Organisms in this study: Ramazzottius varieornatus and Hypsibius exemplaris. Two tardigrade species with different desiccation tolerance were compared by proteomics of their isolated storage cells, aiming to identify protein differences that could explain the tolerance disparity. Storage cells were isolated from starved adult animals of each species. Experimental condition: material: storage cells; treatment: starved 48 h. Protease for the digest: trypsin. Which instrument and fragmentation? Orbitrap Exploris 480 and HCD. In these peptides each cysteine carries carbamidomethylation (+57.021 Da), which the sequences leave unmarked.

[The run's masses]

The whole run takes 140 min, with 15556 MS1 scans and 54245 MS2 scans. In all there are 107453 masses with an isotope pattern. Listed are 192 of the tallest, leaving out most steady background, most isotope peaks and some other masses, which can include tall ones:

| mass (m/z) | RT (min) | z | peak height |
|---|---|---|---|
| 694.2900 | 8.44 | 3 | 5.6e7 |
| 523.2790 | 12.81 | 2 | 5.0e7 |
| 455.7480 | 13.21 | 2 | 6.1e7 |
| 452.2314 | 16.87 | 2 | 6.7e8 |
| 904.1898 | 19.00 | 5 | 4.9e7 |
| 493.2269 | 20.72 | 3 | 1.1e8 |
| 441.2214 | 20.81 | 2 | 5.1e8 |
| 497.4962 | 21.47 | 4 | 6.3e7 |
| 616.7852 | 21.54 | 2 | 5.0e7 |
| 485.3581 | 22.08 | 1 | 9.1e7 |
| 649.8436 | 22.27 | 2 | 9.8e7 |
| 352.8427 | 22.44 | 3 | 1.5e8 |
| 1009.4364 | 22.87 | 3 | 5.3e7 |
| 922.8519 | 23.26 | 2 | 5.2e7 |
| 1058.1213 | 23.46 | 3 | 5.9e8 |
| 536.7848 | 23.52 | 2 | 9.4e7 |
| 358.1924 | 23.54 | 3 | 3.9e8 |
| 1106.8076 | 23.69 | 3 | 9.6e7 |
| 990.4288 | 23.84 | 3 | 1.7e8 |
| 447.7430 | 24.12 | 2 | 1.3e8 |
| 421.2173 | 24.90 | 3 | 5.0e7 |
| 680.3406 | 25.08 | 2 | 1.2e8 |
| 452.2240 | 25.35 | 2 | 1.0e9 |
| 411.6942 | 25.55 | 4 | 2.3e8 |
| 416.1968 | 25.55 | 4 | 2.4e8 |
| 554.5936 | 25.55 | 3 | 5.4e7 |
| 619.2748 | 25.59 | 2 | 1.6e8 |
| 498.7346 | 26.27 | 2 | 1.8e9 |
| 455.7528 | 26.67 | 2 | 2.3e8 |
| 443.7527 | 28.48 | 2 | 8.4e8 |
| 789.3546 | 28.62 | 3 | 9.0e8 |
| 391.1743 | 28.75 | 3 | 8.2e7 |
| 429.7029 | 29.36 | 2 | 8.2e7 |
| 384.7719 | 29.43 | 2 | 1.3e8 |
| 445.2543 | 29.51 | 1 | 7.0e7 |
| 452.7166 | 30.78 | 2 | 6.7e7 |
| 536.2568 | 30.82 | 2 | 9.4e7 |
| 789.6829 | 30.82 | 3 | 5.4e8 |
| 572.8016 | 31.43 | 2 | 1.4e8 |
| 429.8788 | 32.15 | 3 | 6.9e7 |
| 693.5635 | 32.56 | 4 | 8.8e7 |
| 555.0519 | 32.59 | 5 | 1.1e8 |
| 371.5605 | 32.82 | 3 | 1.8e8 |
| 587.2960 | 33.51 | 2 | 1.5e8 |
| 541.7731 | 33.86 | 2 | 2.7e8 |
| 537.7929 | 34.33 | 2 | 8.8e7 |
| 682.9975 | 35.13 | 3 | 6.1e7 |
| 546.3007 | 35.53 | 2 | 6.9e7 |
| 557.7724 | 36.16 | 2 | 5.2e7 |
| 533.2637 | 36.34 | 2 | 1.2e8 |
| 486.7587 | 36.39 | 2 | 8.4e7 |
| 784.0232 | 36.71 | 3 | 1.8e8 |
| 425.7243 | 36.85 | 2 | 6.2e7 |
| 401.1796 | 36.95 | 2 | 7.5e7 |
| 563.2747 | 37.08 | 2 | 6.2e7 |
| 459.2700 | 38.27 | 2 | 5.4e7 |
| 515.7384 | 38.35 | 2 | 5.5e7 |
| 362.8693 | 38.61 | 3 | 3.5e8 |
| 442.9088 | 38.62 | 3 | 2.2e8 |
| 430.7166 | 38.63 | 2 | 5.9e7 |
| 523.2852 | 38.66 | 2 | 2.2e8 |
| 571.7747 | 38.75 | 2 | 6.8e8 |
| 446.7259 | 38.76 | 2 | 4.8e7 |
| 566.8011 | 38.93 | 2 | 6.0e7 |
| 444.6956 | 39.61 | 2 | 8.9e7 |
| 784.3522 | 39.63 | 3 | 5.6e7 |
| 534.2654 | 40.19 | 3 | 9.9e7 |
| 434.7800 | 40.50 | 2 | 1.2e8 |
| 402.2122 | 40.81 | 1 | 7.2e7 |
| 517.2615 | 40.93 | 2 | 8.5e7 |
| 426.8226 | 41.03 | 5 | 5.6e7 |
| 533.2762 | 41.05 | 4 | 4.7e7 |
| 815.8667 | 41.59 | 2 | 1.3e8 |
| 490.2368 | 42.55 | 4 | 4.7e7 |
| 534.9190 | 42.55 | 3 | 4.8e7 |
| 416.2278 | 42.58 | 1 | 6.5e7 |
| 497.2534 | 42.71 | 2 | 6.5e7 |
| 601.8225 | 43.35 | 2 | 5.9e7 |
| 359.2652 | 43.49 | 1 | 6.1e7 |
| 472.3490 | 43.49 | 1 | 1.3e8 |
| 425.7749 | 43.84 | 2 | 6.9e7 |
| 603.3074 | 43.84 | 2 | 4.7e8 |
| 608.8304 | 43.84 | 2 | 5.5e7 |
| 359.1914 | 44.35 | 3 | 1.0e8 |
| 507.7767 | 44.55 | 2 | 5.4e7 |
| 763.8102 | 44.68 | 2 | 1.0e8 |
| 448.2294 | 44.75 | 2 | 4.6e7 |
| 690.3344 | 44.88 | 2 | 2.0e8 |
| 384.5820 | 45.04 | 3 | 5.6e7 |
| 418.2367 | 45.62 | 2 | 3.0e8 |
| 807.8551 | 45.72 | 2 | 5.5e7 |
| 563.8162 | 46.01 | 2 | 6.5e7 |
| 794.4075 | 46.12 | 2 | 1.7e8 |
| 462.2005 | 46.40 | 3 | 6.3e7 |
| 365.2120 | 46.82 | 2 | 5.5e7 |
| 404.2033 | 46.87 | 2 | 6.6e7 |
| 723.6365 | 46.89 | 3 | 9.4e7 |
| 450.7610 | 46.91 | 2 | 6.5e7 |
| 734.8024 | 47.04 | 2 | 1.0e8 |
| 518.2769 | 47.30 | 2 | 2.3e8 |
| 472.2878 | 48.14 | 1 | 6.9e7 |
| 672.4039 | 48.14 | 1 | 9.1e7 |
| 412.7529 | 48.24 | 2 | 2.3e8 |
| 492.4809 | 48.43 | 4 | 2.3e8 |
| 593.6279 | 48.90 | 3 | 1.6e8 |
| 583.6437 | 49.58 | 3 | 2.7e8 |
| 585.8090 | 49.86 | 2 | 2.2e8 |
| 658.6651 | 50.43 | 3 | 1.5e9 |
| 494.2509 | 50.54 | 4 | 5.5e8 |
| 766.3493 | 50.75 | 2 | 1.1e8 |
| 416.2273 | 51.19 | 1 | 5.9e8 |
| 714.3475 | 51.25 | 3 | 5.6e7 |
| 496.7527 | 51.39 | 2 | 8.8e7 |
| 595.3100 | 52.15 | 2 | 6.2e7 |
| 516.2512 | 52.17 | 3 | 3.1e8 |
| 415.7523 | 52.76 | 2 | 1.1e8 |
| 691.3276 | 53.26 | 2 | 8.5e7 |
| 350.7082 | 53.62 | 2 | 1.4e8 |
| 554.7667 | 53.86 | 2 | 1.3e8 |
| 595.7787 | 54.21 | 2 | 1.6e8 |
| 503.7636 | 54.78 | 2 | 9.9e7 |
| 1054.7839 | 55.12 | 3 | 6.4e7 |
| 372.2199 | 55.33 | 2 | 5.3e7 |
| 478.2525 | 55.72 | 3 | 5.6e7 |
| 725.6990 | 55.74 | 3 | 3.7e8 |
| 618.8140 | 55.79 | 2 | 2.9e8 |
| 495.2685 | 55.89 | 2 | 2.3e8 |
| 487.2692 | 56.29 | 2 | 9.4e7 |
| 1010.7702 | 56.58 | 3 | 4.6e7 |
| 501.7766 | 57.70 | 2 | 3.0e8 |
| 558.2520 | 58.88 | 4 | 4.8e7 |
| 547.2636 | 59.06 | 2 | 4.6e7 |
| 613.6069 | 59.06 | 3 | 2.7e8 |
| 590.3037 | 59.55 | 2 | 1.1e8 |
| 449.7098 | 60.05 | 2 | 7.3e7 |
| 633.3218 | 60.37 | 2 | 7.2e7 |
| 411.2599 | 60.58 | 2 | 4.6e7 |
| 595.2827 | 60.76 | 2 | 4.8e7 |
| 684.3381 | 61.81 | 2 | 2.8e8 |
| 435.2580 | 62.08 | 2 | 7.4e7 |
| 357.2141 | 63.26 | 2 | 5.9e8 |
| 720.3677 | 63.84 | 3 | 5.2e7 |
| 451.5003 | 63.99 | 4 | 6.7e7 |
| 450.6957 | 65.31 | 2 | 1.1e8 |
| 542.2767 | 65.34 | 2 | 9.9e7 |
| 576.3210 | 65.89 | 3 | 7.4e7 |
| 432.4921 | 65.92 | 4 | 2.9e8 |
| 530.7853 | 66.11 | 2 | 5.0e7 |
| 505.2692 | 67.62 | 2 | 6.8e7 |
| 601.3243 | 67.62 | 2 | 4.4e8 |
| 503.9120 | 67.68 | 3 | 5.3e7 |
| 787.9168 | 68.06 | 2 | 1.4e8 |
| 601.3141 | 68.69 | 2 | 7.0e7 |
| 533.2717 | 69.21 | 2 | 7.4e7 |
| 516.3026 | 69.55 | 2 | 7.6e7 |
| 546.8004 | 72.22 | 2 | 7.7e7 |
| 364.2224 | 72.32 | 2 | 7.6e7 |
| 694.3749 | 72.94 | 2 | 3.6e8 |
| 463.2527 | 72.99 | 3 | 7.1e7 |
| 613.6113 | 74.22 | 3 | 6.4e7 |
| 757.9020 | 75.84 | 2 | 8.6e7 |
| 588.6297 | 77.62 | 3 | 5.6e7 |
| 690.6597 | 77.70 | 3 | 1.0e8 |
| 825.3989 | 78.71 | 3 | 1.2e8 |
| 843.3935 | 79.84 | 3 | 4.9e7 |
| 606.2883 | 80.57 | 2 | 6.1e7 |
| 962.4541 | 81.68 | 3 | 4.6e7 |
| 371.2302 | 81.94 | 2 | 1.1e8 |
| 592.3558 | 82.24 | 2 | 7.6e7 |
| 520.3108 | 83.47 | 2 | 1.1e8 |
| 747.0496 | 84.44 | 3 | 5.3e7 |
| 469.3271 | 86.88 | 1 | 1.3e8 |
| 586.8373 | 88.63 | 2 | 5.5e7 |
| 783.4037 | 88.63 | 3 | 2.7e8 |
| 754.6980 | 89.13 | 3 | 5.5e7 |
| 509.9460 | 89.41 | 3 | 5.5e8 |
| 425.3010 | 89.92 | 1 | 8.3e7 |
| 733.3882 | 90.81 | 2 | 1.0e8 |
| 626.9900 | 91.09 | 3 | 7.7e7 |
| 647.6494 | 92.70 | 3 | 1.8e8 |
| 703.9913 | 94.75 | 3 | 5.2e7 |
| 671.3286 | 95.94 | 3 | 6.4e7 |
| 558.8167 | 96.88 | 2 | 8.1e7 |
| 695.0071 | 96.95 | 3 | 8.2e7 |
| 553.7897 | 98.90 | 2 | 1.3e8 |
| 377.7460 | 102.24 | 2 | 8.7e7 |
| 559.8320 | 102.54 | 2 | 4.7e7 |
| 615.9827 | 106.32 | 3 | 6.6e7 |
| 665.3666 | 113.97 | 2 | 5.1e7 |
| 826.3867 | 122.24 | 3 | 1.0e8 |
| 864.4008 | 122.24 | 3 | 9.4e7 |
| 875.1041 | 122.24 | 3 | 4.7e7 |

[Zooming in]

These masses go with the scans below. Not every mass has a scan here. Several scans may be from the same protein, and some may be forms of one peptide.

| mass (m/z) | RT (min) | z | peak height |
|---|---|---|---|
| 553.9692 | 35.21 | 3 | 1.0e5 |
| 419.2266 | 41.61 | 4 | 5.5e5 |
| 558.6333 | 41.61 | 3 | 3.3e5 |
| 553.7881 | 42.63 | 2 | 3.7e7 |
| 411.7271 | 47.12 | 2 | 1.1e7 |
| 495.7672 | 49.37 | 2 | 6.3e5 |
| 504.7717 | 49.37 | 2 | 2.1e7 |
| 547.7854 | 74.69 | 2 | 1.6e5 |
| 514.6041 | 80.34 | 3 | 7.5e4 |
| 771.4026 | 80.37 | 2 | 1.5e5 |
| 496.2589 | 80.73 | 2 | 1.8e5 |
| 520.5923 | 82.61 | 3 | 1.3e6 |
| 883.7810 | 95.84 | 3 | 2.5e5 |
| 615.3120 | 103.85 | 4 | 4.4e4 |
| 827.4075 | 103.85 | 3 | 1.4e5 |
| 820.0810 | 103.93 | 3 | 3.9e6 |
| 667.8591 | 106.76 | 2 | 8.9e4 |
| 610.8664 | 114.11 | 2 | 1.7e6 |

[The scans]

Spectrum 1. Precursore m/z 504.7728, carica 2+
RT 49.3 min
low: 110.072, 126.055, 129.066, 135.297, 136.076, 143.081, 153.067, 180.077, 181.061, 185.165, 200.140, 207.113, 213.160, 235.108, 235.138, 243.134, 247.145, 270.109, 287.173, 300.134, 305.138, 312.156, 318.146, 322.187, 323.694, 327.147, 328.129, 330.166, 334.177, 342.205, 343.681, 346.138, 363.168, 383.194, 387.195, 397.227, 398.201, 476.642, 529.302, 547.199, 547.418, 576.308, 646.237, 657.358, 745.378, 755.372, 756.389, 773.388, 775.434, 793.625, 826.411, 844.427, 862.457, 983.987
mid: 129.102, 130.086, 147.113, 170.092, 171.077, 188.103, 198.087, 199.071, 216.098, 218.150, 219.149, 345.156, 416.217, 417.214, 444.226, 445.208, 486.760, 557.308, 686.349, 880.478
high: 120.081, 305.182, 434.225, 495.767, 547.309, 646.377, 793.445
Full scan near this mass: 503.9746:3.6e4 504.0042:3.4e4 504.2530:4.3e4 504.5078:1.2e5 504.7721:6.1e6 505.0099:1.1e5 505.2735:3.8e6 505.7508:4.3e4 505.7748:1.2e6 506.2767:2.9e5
Likeliest peptide: QSFVIESAK (prob. 99%)
From: Vitellogenin (RvY_01318-1, A0A1D1UN12)
Fragment matches: immonium F (120.081) | y1-H2O (129.102) | y1-NH3 (130.086) | y1 (147.113) | internal VI-CO (185.165) | a2 (188.103) | b2-H2O (198.087) | b2-NH3 (199.071) | y2-H2O (200.140) | internal SF-CO (207.113) | internal VI (213.160) | b2 (216.098) | y2 (218.150) | internal FV-CO (219.149) | internal SF (235.108) | internal IE (243.134) | internal FV (247.145) | y3-H2O (287.173) | y3 (305.182) | internal IES-H2O (312.156) | y6++ (323.694) | internal IES (330.166) | internal SFV (334.177) | internal VIE (342.205) | b3-H2O (345.156) | b3-NH3 (346.138) | b3 (363.168) | y7++ (397.227) | y4-H2O (416.217) | y4 (434.225) | b4-H2O (444.226) | b4-NH3 (445.208) | p-H2O++ (495.767) | y5-H2O (529.302) | y5 (547.309) | b5-H2O (557.308) | y6 (646.377) | b6-H2O (686.349) | b7-H2O (773.388) | y7-H2O (775.434) | y7 (793.445) | b8-H2O (844.427) | y8 (880.478)

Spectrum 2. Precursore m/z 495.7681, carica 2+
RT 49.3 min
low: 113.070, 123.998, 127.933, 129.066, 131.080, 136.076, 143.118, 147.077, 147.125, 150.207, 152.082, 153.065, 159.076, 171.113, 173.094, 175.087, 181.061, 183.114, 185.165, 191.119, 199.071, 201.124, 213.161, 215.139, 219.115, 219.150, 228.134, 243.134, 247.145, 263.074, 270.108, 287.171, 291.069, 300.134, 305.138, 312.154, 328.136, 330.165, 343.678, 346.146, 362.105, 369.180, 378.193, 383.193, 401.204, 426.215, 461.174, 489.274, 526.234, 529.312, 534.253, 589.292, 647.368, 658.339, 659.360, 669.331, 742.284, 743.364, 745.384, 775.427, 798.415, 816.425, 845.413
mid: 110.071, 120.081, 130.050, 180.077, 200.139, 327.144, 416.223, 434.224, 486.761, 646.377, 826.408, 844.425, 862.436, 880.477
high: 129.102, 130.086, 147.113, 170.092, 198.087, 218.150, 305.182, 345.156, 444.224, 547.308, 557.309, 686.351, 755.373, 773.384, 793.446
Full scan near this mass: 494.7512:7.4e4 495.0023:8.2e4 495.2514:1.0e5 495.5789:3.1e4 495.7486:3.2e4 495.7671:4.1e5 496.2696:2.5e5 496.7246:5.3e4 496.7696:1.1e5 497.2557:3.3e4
Relative to scan 1, this peptide measures about 18.01 Da lighter. Recurring here: that scan's y1, y2, y3, y4, y5, y6 and y7. Moved by the same mass: that scan's b2 to 198.087, b3 to 345.156.
Likeliest peptide: QS[Dehydrated]FVIESAK (prob. 80%)
From: Vitellogenin (RvY_01318-1, A0A1D1UN12), if the peptide is right
Fragment matches: immonium F (120.081) | y1-H2O (129.102) | y1-NH3 (130.086) | internal SA-CO (131.080) | y1 (147.113) | internal SA (159.076) | a2 (170.092) | b2-H2O (180.077) | b2-NH3 (181.061) | internal VI-CO (185.165) | b2 (198.087) | y2-H2O (200.139) | y2-NH3 (201.124) | internal VI (213.161) | internal IE-CO (215.139) | y2 (218.150) | internal FV-CO (219.150) | internal IE (243.134) | internal FV (247.145) | y3-H2O (287.171) | y3 (305.182) | internal IES-H2O (312.154) | b3-H2O (327.144) | internal IES (330.165) | b3 (345.156) | internal IESA (401.204) | b4-H2O (426.215) | y4 (434.224) | b4 (444.224) | p-H2O++ (486.761) | internal FVIE (489.274) | a5 (529.312) | y5 (547.308) | b5 (557.309) | y6 (646.377) | b6-NH3 (669.331) | b6 (686.351) | a7 (745.384) | b7-H2O (755.373) | b7 (773.384) | y7 (793.446) | a8 (816.425) | b8-H2O (826.408) | b8 (844.425)

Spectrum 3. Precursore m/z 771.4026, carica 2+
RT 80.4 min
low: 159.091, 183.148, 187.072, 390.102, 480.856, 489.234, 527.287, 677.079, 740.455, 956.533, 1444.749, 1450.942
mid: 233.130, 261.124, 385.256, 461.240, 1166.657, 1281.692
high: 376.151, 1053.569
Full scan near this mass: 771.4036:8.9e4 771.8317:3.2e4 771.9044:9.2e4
Likeliest peptide: PYDLPSEQNIPLR (prob. 99%)
From: Vitellogenin (RvY_01318-1, A0A1D1UN12)
Fragment matches: a2 (233.130) | b2 (261.124) | b3 (376.151) | y3 (385.256) | a4 (461.240) | b4 (489.234) | y9++ (527.287) | y6 (740.455) | y8 (956.533) | y9 (1053.569) | y10 (1166.657) | y11 (1281.692) | y12 (1444.749)

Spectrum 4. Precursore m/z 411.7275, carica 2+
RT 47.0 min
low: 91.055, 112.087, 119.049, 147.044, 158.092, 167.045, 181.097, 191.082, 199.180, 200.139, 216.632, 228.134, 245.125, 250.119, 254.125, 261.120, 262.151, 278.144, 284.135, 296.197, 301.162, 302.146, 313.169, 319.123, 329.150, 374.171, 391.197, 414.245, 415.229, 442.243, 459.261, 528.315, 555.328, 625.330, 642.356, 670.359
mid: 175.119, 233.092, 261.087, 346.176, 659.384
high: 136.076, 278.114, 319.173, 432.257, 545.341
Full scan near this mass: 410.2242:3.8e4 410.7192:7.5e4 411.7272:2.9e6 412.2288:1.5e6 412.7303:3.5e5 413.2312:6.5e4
Likeliest peptide: YNIIGSR (prob. 99%)
From: Vitellogenin (RvY_01318-1, A0A1D1UN12)
Fragment matches: immonium R-NH3 (112.087) | immonium Y (136.076) | y1-NH3 (158.092) | y1 (175.119) | internal NI-CO (200.139) | y4++ (216.632) | internal NI (228.134) | y2-NH3 (245.125) | a2 (250.119) | b2-NH3 (261.087) | y2 (262.151) | b2 (278.114) | y3-H2O (301.162) | y3-NH3 (302.146) | y3 (319.173) | b3-NH3 (374.171) | b3 (391.197) | y4-H2O (414.245) | y4-NH3 (415.229) | y4 (432.257) | y5-NH3 (528.315) | y5 (545.341) | y6-NH3 (642.356) | y6 (659.384)

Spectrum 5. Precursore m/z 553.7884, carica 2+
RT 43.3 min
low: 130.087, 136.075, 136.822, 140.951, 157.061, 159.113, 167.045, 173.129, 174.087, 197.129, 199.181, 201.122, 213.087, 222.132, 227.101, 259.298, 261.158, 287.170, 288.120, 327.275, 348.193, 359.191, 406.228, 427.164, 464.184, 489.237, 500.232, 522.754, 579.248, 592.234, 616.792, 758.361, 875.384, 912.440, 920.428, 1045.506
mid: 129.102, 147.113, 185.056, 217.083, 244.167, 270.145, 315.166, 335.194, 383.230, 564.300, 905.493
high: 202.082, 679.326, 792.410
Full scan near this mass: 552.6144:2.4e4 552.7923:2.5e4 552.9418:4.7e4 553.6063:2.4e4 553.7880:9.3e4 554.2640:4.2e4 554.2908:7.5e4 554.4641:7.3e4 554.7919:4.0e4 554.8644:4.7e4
Likeliest peptide: SNIIDSAASTK (prob. 99%)
From: Vitellogenin (RvY_01318-1, A0A1D1UN12)
Fragment matches: y1-H2O (129.102) | y1-NH3 (130.087) | y1 (147.113) | a2 (174.087) | b2-NH3 (185.056) | b2 (202.082) | a3 (287.170) | b3 (315.166) | y3 (335.194) | y4 (406.228) | y6 (564.300) | y7 (679.326) | y8 (792.410) | y9 (905.493)

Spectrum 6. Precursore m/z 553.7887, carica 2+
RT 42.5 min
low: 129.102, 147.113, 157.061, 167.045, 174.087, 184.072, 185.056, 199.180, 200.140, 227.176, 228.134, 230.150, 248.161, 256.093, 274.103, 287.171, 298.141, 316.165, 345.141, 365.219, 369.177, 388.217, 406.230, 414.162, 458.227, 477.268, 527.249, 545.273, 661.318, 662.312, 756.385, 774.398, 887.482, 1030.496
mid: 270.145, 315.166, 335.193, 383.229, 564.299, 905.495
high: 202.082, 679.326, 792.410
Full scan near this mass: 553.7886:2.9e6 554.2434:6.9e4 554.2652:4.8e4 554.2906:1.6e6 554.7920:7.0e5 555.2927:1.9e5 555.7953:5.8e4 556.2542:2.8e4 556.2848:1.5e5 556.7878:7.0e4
Same precursor as scan 5. Recurring here: scan 5's b3, y1, y3, y4, y6, y7, y8 and y9.
Likeliest peptide: SNIIDSAASTK (prob. 99%)
From: Vitellogenin (RvY_01318-1, A0A1D1UN12)
Fragment matches: y1-H2O (129.102) | y1 (147.113) | a2 (174.087) | b2-H2O (184.072) | b2-NH3 (185.056) | internal II-CO (199.180) | internal NI-CO (200.140) | b2 (202.082) | internal II (227.176) | internal NI (228.134) | y2-H2O (230.150) | y2 (248.161) | internal DSA-H2O (256.093) | internal DSA (274.103) | a3 (287.171) | b3-NH3 (298.141) | b3 (315.166) | y3 (335.193) | internal DSAA (345.141) | y4-H2O (388.217) | y4 (406.230) | y5 (477.268) | p-NH3++ (545.273) | y6 (564.299) | y7-H2O (661.318) | y7 (679.326) | y8-H2O (774.398) | y8 (792.410) | y9-H2O (887.482) | y9 (905.495)

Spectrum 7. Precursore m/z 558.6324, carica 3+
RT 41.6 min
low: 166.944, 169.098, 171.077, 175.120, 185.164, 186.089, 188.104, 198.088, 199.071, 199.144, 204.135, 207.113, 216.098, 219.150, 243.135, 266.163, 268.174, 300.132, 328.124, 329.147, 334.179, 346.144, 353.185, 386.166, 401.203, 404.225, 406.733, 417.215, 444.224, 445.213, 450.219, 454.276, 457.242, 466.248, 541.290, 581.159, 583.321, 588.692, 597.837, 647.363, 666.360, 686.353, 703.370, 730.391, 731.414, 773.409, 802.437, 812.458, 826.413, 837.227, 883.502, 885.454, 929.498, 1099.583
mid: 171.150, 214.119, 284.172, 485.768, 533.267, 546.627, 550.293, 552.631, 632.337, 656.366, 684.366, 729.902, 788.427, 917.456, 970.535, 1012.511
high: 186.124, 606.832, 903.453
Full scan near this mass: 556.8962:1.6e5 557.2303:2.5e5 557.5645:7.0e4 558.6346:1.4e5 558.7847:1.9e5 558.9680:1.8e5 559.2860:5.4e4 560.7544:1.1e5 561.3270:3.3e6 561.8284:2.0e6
Relative to scan 1, this peptide measures about 665.34 Da heavier. Recurring here: that scan's b2. Moved by the same mass, divided by the ion's charge: that scan's y1 to 812.458 (y7 here), y2 to 883.502 (y8 here), y3 to 970.535 (y9 here), y4 to 1099.583 (y10 here), y6++ to 656.366 (y12++ here).
Likeliest peptide: QSFVIESAKTEAVHK (prob. 99%)
From: Vitellogenin (RvY_01318-1, A0A1D1UN12)
Fragment matches: a2 (188.104) | b2-H2O (198.088) | b2-NH3 (199.071) | b2 (216.098) | y2-H2O (266.163) | y2 (284.172) | y6-NH3++ (334.179) | b3-NH3 (346.144) | internal IESA (401.203) | y7++ (406.733) | b4-H2O (444.224) | b4-NH3 (445.213) | y4 (454.276) | y9++ (485.768) | y10-H2O++ (541.290) | y10++ (550.293) | p-H2O+++ (552.631) | y5 (583.321) | y11-H2O++ (597.837) | y11++ (606.832) | y12-H2O++ (647.363) | y12++ (656.366) | y6-H2O (666.360) | y6 (684.366) | b6-H2O (686.353) | y13++ (729.902) | y14++ (773.409) | y7 (812.458) | y8 (883.502) | y9 (970.535) | y10 (1099.583)

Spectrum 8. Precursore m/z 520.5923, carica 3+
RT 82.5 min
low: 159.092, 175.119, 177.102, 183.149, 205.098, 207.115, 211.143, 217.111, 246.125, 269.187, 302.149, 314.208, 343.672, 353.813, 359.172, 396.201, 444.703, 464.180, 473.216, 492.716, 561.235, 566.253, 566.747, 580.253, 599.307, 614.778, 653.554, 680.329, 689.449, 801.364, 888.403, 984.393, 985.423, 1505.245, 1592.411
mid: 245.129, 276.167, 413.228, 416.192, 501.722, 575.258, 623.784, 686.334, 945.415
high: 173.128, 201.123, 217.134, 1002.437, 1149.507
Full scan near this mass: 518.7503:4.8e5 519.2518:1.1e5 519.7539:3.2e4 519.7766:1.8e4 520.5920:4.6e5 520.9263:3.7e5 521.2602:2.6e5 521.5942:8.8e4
Likeliest peptide: SLLPFGGSDSWHTR (prob. 99%)
From: Vitellogenin (RvY_01318-1, A0A1D1UN12)
Fragment matches: immonium W (159.092) | a2 (173.128) | y1 (175.119) | internal FG-CO (177.102) | internal LP-CO (183.149) | b2 (201.123) | internal FG (205.098) | y3++ (207.115) | internal LP (211.143) | internal PF-CO (217.134) | internal PF (245.129) | y2 (276.167) | internal PFG (302.149) | b3 (314.208) | y5++ (343.672) | internal PFGG (359.172) | y3-NH3 (396.201) | y3 (413.228) | y11+++ (416.192) | y7++ (444.703) | y8++ (473.216) | y9-H2O++ (492.716) | y9++ (501.722) | y10-H2O++ (566.253) | y10-NH3++ (566.747) | y10++ (575.258) | y4 (599.307) | y11-H2O++ (614.778) | y11++ (623.784) | y12++ (680.329) | y5 (686.334) | y6 (801.364) | y7 (888.403) | y8 (945.415) | y9-NH3 (985.423) | y9 (1002.437) | y10 (1149.507)

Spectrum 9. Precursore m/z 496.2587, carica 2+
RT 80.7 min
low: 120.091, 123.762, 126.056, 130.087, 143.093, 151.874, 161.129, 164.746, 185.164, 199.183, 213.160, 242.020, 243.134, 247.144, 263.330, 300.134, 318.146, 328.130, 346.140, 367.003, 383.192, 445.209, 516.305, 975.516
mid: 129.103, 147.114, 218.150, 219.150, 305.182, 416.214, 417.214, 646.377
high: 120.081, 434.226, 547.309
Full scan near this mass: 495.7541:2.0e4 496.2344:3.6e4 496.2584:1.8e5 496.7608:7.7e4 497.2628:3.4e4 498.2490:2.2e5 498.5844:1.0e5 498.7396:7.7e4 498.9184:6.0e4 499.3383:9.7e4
Compared with scan 1, the neutral mass is about 17.03 Da lighter. The peaks in common include scan 1's y1, y2, y3, y4, y5 and y6. Shifted by that mass: that scan's b3 to 346.140.
Likeliest peptide: [Gln->pyro-Glu]-QSFVIESAK (prob. 99%)
From: Vitellogenin (RvY_01318-1, A0A1D1UN12)
Fragment matches: immonium F (120.081) | y1-H2O (129.103) | y1-NH3 (130.087) | y1 (147.114) | internal VI-CO (185.164) | internal VI (213.160) | y2 (218.150) | internal FV-CO (219.150) | internal IE (243.134) | internal FV (247.144) | y3 (305.182) | a3 (318.146) | b3-H2O (328.130) | b3 (346.140) | y4-H2O (416.214) | a4 (417.214) | y4 (434.226) | b4 (445.209) | y5 (547.309) | y6 (646.377)

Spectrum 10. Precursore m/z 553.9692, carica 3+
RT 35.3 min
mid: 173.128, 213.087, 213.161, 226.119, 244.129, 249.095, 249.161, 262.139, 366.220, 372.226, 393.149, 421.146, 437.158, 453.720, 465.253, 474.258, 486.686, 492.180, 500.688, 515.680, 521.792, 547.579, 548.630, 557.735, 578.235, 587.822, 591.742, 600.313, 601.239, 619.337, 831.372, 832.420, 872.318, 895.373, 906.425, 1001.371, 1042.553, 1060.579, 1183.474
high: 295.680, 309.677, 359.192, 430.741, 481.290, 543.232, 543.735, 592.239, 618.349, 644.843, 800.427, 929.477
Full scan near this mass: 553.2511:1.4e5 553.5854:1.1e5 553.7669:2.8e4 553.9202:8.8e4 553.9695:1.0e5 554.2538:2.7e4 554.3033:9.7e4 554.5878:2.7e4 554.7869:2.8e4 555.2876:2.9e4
Likeliest peptide: NRPIHLESLNNPQK (prob. 99%)
From: Vitellogenin (RvY_01318-1, A0A1D1UN12)
Fragment matches: internal PQ (226.119) | b5++ (309.677) | b6++ (366.220) | y3 (372.226) | b7++ (430.741) | b8-H2O++ (465.253) | b8++ (474.258) | b4 (481.290) | b9-H2O++ (521.792) | b10++ (587.822) | y5 (600.313) | b5 (618.349) | b11++ (644.843) | y7 (800.427) | y8 (929.477) | y9 (1042.553) | b9 (1060.579)

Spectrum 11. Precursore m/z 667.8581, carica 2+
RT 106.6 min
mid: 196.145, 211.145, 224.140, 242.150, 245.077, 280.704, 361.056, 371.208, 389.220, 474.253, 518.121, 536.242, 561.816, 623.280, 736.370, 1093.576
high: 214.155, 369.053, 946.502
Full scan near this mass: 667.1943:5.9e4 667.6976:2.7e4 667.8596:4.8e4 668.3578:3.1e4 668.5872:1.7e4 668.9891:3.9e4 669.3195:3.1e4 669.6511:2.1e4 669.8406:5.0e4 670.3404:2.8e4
Likeliest peptide: QLFPLLSGW[Dioxidation]NK (prob. 85%)
From: Vitellogenin (RvY_01318-1, A0A1D1UN12)
Fragment matches: internal PL (211.145) | a2 (214.155) | b2-H2O (224.140) | b2 (242.150) | b3-H2O (371.208) | b3 (389.220) | y4 (536.242) | y5 (623.280) | y6 (736.370) | y8 (946.502) | y9 (1093.576)

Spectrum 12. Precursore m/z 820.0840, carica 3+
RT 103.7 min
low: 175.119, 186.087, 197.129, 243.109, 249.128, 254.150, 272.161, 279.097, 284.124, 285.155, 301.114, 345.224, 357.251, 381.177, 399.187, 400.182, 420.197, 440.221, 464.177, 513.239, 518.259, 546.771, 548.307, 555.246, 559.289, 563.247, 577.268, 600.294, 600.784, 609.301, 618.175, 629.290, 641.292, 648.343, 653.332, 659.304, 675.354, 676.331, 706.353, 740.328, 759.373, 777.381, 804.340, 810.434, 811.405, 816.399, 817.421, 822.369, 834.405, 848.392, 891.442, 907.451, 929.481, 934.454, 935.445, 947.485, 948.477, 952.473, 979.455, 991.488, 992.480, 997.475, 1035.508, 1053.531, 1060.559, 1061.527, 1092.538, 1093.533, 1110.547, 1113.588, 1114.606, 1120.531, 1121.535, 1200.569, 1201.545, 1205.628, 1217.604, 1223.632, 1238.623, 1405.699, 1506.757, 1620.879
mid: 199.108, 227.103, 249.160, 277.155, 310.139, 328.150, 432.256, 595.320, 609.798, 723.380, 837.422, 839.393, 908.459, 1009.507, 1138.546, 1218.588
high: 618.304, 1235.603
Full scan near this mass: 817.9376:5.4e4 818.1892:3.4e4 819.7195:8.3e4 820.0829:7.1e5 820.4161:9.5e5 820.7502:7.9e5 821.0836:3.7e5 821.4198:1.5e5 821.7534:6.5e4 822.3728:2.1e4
Likeliest peptide: YLYDGQVLTGLPETANQYSGLR (prob. 99%)
From: Vitellogenin (RvY_01318-1, A0A1D1UN12)
Fragment matches: y1 (175.119) | internal GQ (186.087) | internal PE-CO (199.108) | internal PE (227.103) | internal NQ (243.109) | a2 (249.160) | internal LTG-H2O (254.150) | internal LTG (272.161) | b2 (277.155) | internal YD (279.097) | internal GQV (285.155) | internal DGQ (301.114) | internal PET-H2O (310.139) | internal PET (328.150) | y3 (345.224) | internal PETA (399.187) | internal DGQV (400.182) | y4 (432.256) | b3 (440.221) | internal YDGQ (464.177) | b4 (555.246) | y5 (595.320) | y11-H2O++ (609.301) | y11-NH3++ (609.798) | y11++ (618.304) | internal PETANQ (641.292) | y6-NH3 (706.353) | y6 (723.380) | b6 (740.328) | a7 (811.405) | b7-NH3 (822.369) | y7 (837.422) | b7 (839.393) | y8 (908.459) | b8-NH3 (935.445) | b8 (952.473) | y9-H2O (991.488) | y9-NH3 (992.480) | y9 (1009.507) | b9-H2O (1035.508) | b9 (1053.531) | b10-H2O (1092.538) | b10-H2O 13C (1093.533) | b10 (1110.547) | y10-H2O (1120.531) | y10 (1138.546) | b11-H2O (1205.628) | b11 (1223.632) | y11 (1235.603) | y13 (1405.699) | y14 (1506.757)

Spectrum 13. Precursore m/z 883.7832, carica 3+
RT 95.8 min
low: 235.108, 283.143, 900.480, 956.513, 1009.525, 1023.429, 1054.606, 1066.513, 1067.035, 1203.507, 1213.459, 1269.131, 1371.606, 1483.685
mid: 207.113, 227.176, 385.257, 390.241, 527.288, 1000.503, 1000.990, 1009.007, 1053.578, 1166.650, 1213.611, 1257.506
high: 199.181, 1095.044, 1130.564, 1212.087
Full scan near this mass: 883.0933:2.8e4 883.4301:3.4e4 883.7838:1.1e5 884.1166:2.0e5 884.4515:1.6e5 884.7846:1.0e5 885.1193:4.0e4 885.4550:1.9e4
Likeliest peptide: LIYAGDW[Dioxidation]TRPYDLPSEQNIPLR (prob. 35%)
From: Vitellogenin (RvY_01318-1, A0A1D1UN12), if the peptide is right
Fragment matches: a2 (199.181) | internal YA-CO (207.113) | b2 (227.176) | internal YA (235.108) | y3 (385.257) | b3 (390.241) | y9++ (527.288) | y8 (956.513) | y16-NH3++ (1000.503) | y16++ (1009.007) | y9 (1053.578) | y17++ (1066.513) | y18++ (1095.044) | y19++ (1130.564) | y10 (1166.650) | y20++ (1212.087) | b12 (1483.685)

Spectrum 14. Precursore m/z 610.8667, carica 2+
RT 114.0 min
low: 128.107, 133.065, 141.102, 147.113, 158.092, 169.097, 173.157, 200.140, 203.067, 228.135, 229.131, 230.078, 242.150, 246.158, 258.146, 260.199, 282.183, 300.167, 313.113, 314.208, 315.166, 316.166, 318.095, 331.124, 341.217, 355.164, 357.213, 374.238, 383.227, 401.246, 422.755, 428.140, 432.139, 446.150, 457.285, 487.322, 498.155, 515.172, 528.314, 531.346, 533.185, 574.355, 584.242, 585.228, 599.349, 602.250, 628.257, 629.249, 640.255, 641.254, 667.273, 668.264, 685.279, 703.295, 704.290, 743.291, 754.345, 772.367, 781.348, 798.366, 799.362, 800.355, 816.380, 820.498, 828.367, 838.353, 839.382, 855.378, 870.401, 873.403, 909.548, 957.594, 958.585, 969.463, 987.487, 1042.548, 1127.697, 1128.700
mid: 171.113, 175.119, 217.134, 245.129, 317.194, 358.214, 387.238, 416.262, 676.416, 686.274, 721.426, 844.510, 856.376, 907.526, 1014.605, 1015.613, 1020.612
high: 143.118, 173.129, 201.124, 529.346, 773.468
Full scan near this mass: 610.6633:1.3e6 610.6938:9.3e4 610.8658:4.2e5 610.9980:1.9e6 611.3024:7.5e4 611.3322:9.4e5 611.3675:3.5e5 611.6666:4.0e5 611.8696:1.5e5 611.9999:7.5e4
Likeliest peptide: SILSVFSINLK (prob. 99%)
From: Vitellogenin (RvY_01318-1, A0A1D1UN12)
Fragment matches: y1 (147.113) | a2 (173.129) | b2 (201.124) | y2 (260.199) | b3 (314.208) | internal SIN (315.166) | internal INL (341.217) | y3-NH3 (357.213) | y3 (374.238) | b4-H2O (383.227) | b4 (401.246) | y4 (487.322) | y5 (574.355) | y6 (721.426) | y7 (820.498) | y8 (907.526) | y9 (1020.612)
Further peaks fit a co-eluting peptide: GLSDDNTLGIAPFIVAAR, 3+, precursor 610.66. Ions: b2 (171.113) | y1 (175.119) | y2 (246.158) | b3 (258.146) | y3 (317.194) | y4 (416.262) | y5 (529.346) | y6 (676.416) | b7 (703.295) | y7 (773.468) | b8 (816.380) | y8 (844.510) | y9 (957.594) | y10 (1014.605) | y11 (1127.697)

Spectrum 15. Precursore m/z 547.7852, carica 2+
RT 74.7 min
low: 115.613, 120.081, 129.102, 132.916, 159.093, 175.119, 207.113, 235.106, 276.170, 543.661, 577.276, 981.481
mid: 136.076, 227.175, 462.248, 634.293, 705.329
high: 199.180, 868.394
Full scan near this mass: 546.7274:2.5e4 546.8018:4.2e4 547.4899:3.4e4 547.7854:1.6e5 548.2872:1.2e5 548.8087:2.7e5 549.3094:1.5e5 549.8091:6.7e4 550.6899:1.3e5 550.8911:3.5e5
Likeliest peptide: LIYAGDWTR (prob. 99%)
From: Vitellogenin (RvY_01318-1, A0A1D1UN12)
Fragment matches: immonium Y (136.076) | immonium W (159.093) | y1 (175.119) | a2 (199.180) | internal YA-CO (207.113) | b2 (227.175) | internal YA (235.106) | y2 (276.170) | y3 (462.248) | y4 (577.276) | y5 (634.293) | y6 (705.329) | y7 (868.394) | y8 (981.481)

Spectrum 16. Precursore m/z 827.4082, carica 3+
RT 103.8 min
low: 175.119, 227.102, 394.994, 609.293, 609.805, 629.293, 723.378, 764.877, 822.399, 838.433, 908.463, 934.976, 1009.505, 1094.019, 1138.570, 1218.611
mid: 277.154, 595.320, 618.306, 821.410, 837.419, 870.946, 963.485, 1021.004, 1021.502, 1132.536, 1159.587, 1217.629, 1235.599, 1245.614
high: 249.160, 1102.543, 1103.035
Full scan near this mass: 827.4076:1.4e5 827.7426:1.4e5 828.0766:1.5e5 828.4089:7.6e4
Likeliest peptide: no reliable match

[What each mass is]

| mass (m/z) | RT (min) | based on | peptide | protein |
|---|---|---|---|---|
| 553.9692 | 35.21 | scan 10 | NRPIHLESLNNPQK | Vitellogenin (A0A1D1UN12) |
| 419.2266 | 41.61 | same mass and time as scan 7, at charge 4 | QSFVIESAKTEAVHK | Vitellogenin (A0A1D1UN12) |
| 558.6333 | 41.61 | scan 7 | QSFVIESAKTEAVHK | Vitellogenin (A0A1D1UN12) |
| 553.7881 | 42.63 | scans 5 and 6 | SNIIDSAASTK | Vitellogenin (A0A1D1UN12) |
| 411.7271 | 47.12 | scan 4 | YNIIGSR | Vitellogenin (A0A1D1UN12) |
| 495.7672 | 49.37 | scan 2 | QS[Dehydrated]FVIESAK (uncertain) | Vitellogenin (A0A1D1UN12), if the peptide is right |
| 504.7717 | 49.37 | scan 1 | QSFVIESAK | Vitellogenin (A0A1D1UN12) |
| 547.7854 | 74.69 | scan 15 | LIYAGDWTR | Vitellogenin (A0A1D1UN12) |
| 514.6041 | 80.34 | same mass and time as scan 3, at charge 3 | PYDLPSEQNIPLR | Vitellogenin (A0A1D1UN12) |
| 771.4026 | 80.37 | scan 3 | PYDLPSEQNIPLR | Vitellogenin (A0A1D1UN12) |
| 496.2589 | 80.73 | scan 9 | [Gln->pyro-Glu]-QSFVIESAK | Vitellogenin (A0A1D1UN12) |
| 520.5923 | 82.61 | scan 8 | SLLPFGGSDSWHTR | Vitellogenin (A0A1D1UN12) |
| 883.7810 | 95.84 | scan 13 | LIYAGDW[Dioxidation]TRPYDLPSEQNIPLR (only a guess) | Vitellogenin (A0A1D1UN12), if the peptide is right |
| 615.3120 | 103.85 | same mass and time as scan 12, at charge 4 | YLYDGQVLTGLPETANQYSGLR | Vitellogenin (A0A1D1UN12) |
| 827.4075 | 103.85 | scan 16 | no label | - |
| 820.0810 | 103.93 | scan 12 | YLYDGQVLTGLPETANQYSGLR | Vitellogenin (A0A1D1UN12) |
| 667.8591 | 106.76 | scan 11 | QLFPLLSGW[Dioxidation]NK | Vitellogenin (A0A1D1UN12) |
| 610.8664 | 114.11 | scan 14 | SILSVFSINLK | Vitellogenin (A0A1D1UN12) |

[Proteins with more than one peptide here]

- Scans 1, 3, 4, 5, 6, 7, 8, 9, 10, 11, 12, 14 and 15: 11 peptides of Vitellogenin (RvY_01318-1, A0A1D1UN12). These scans cover residues 17-30, 52-73, 164-174, 256-269, 291-323, 344-365 and 369-379 of its 1860 residues. Scans 2 and 13 may belong here too.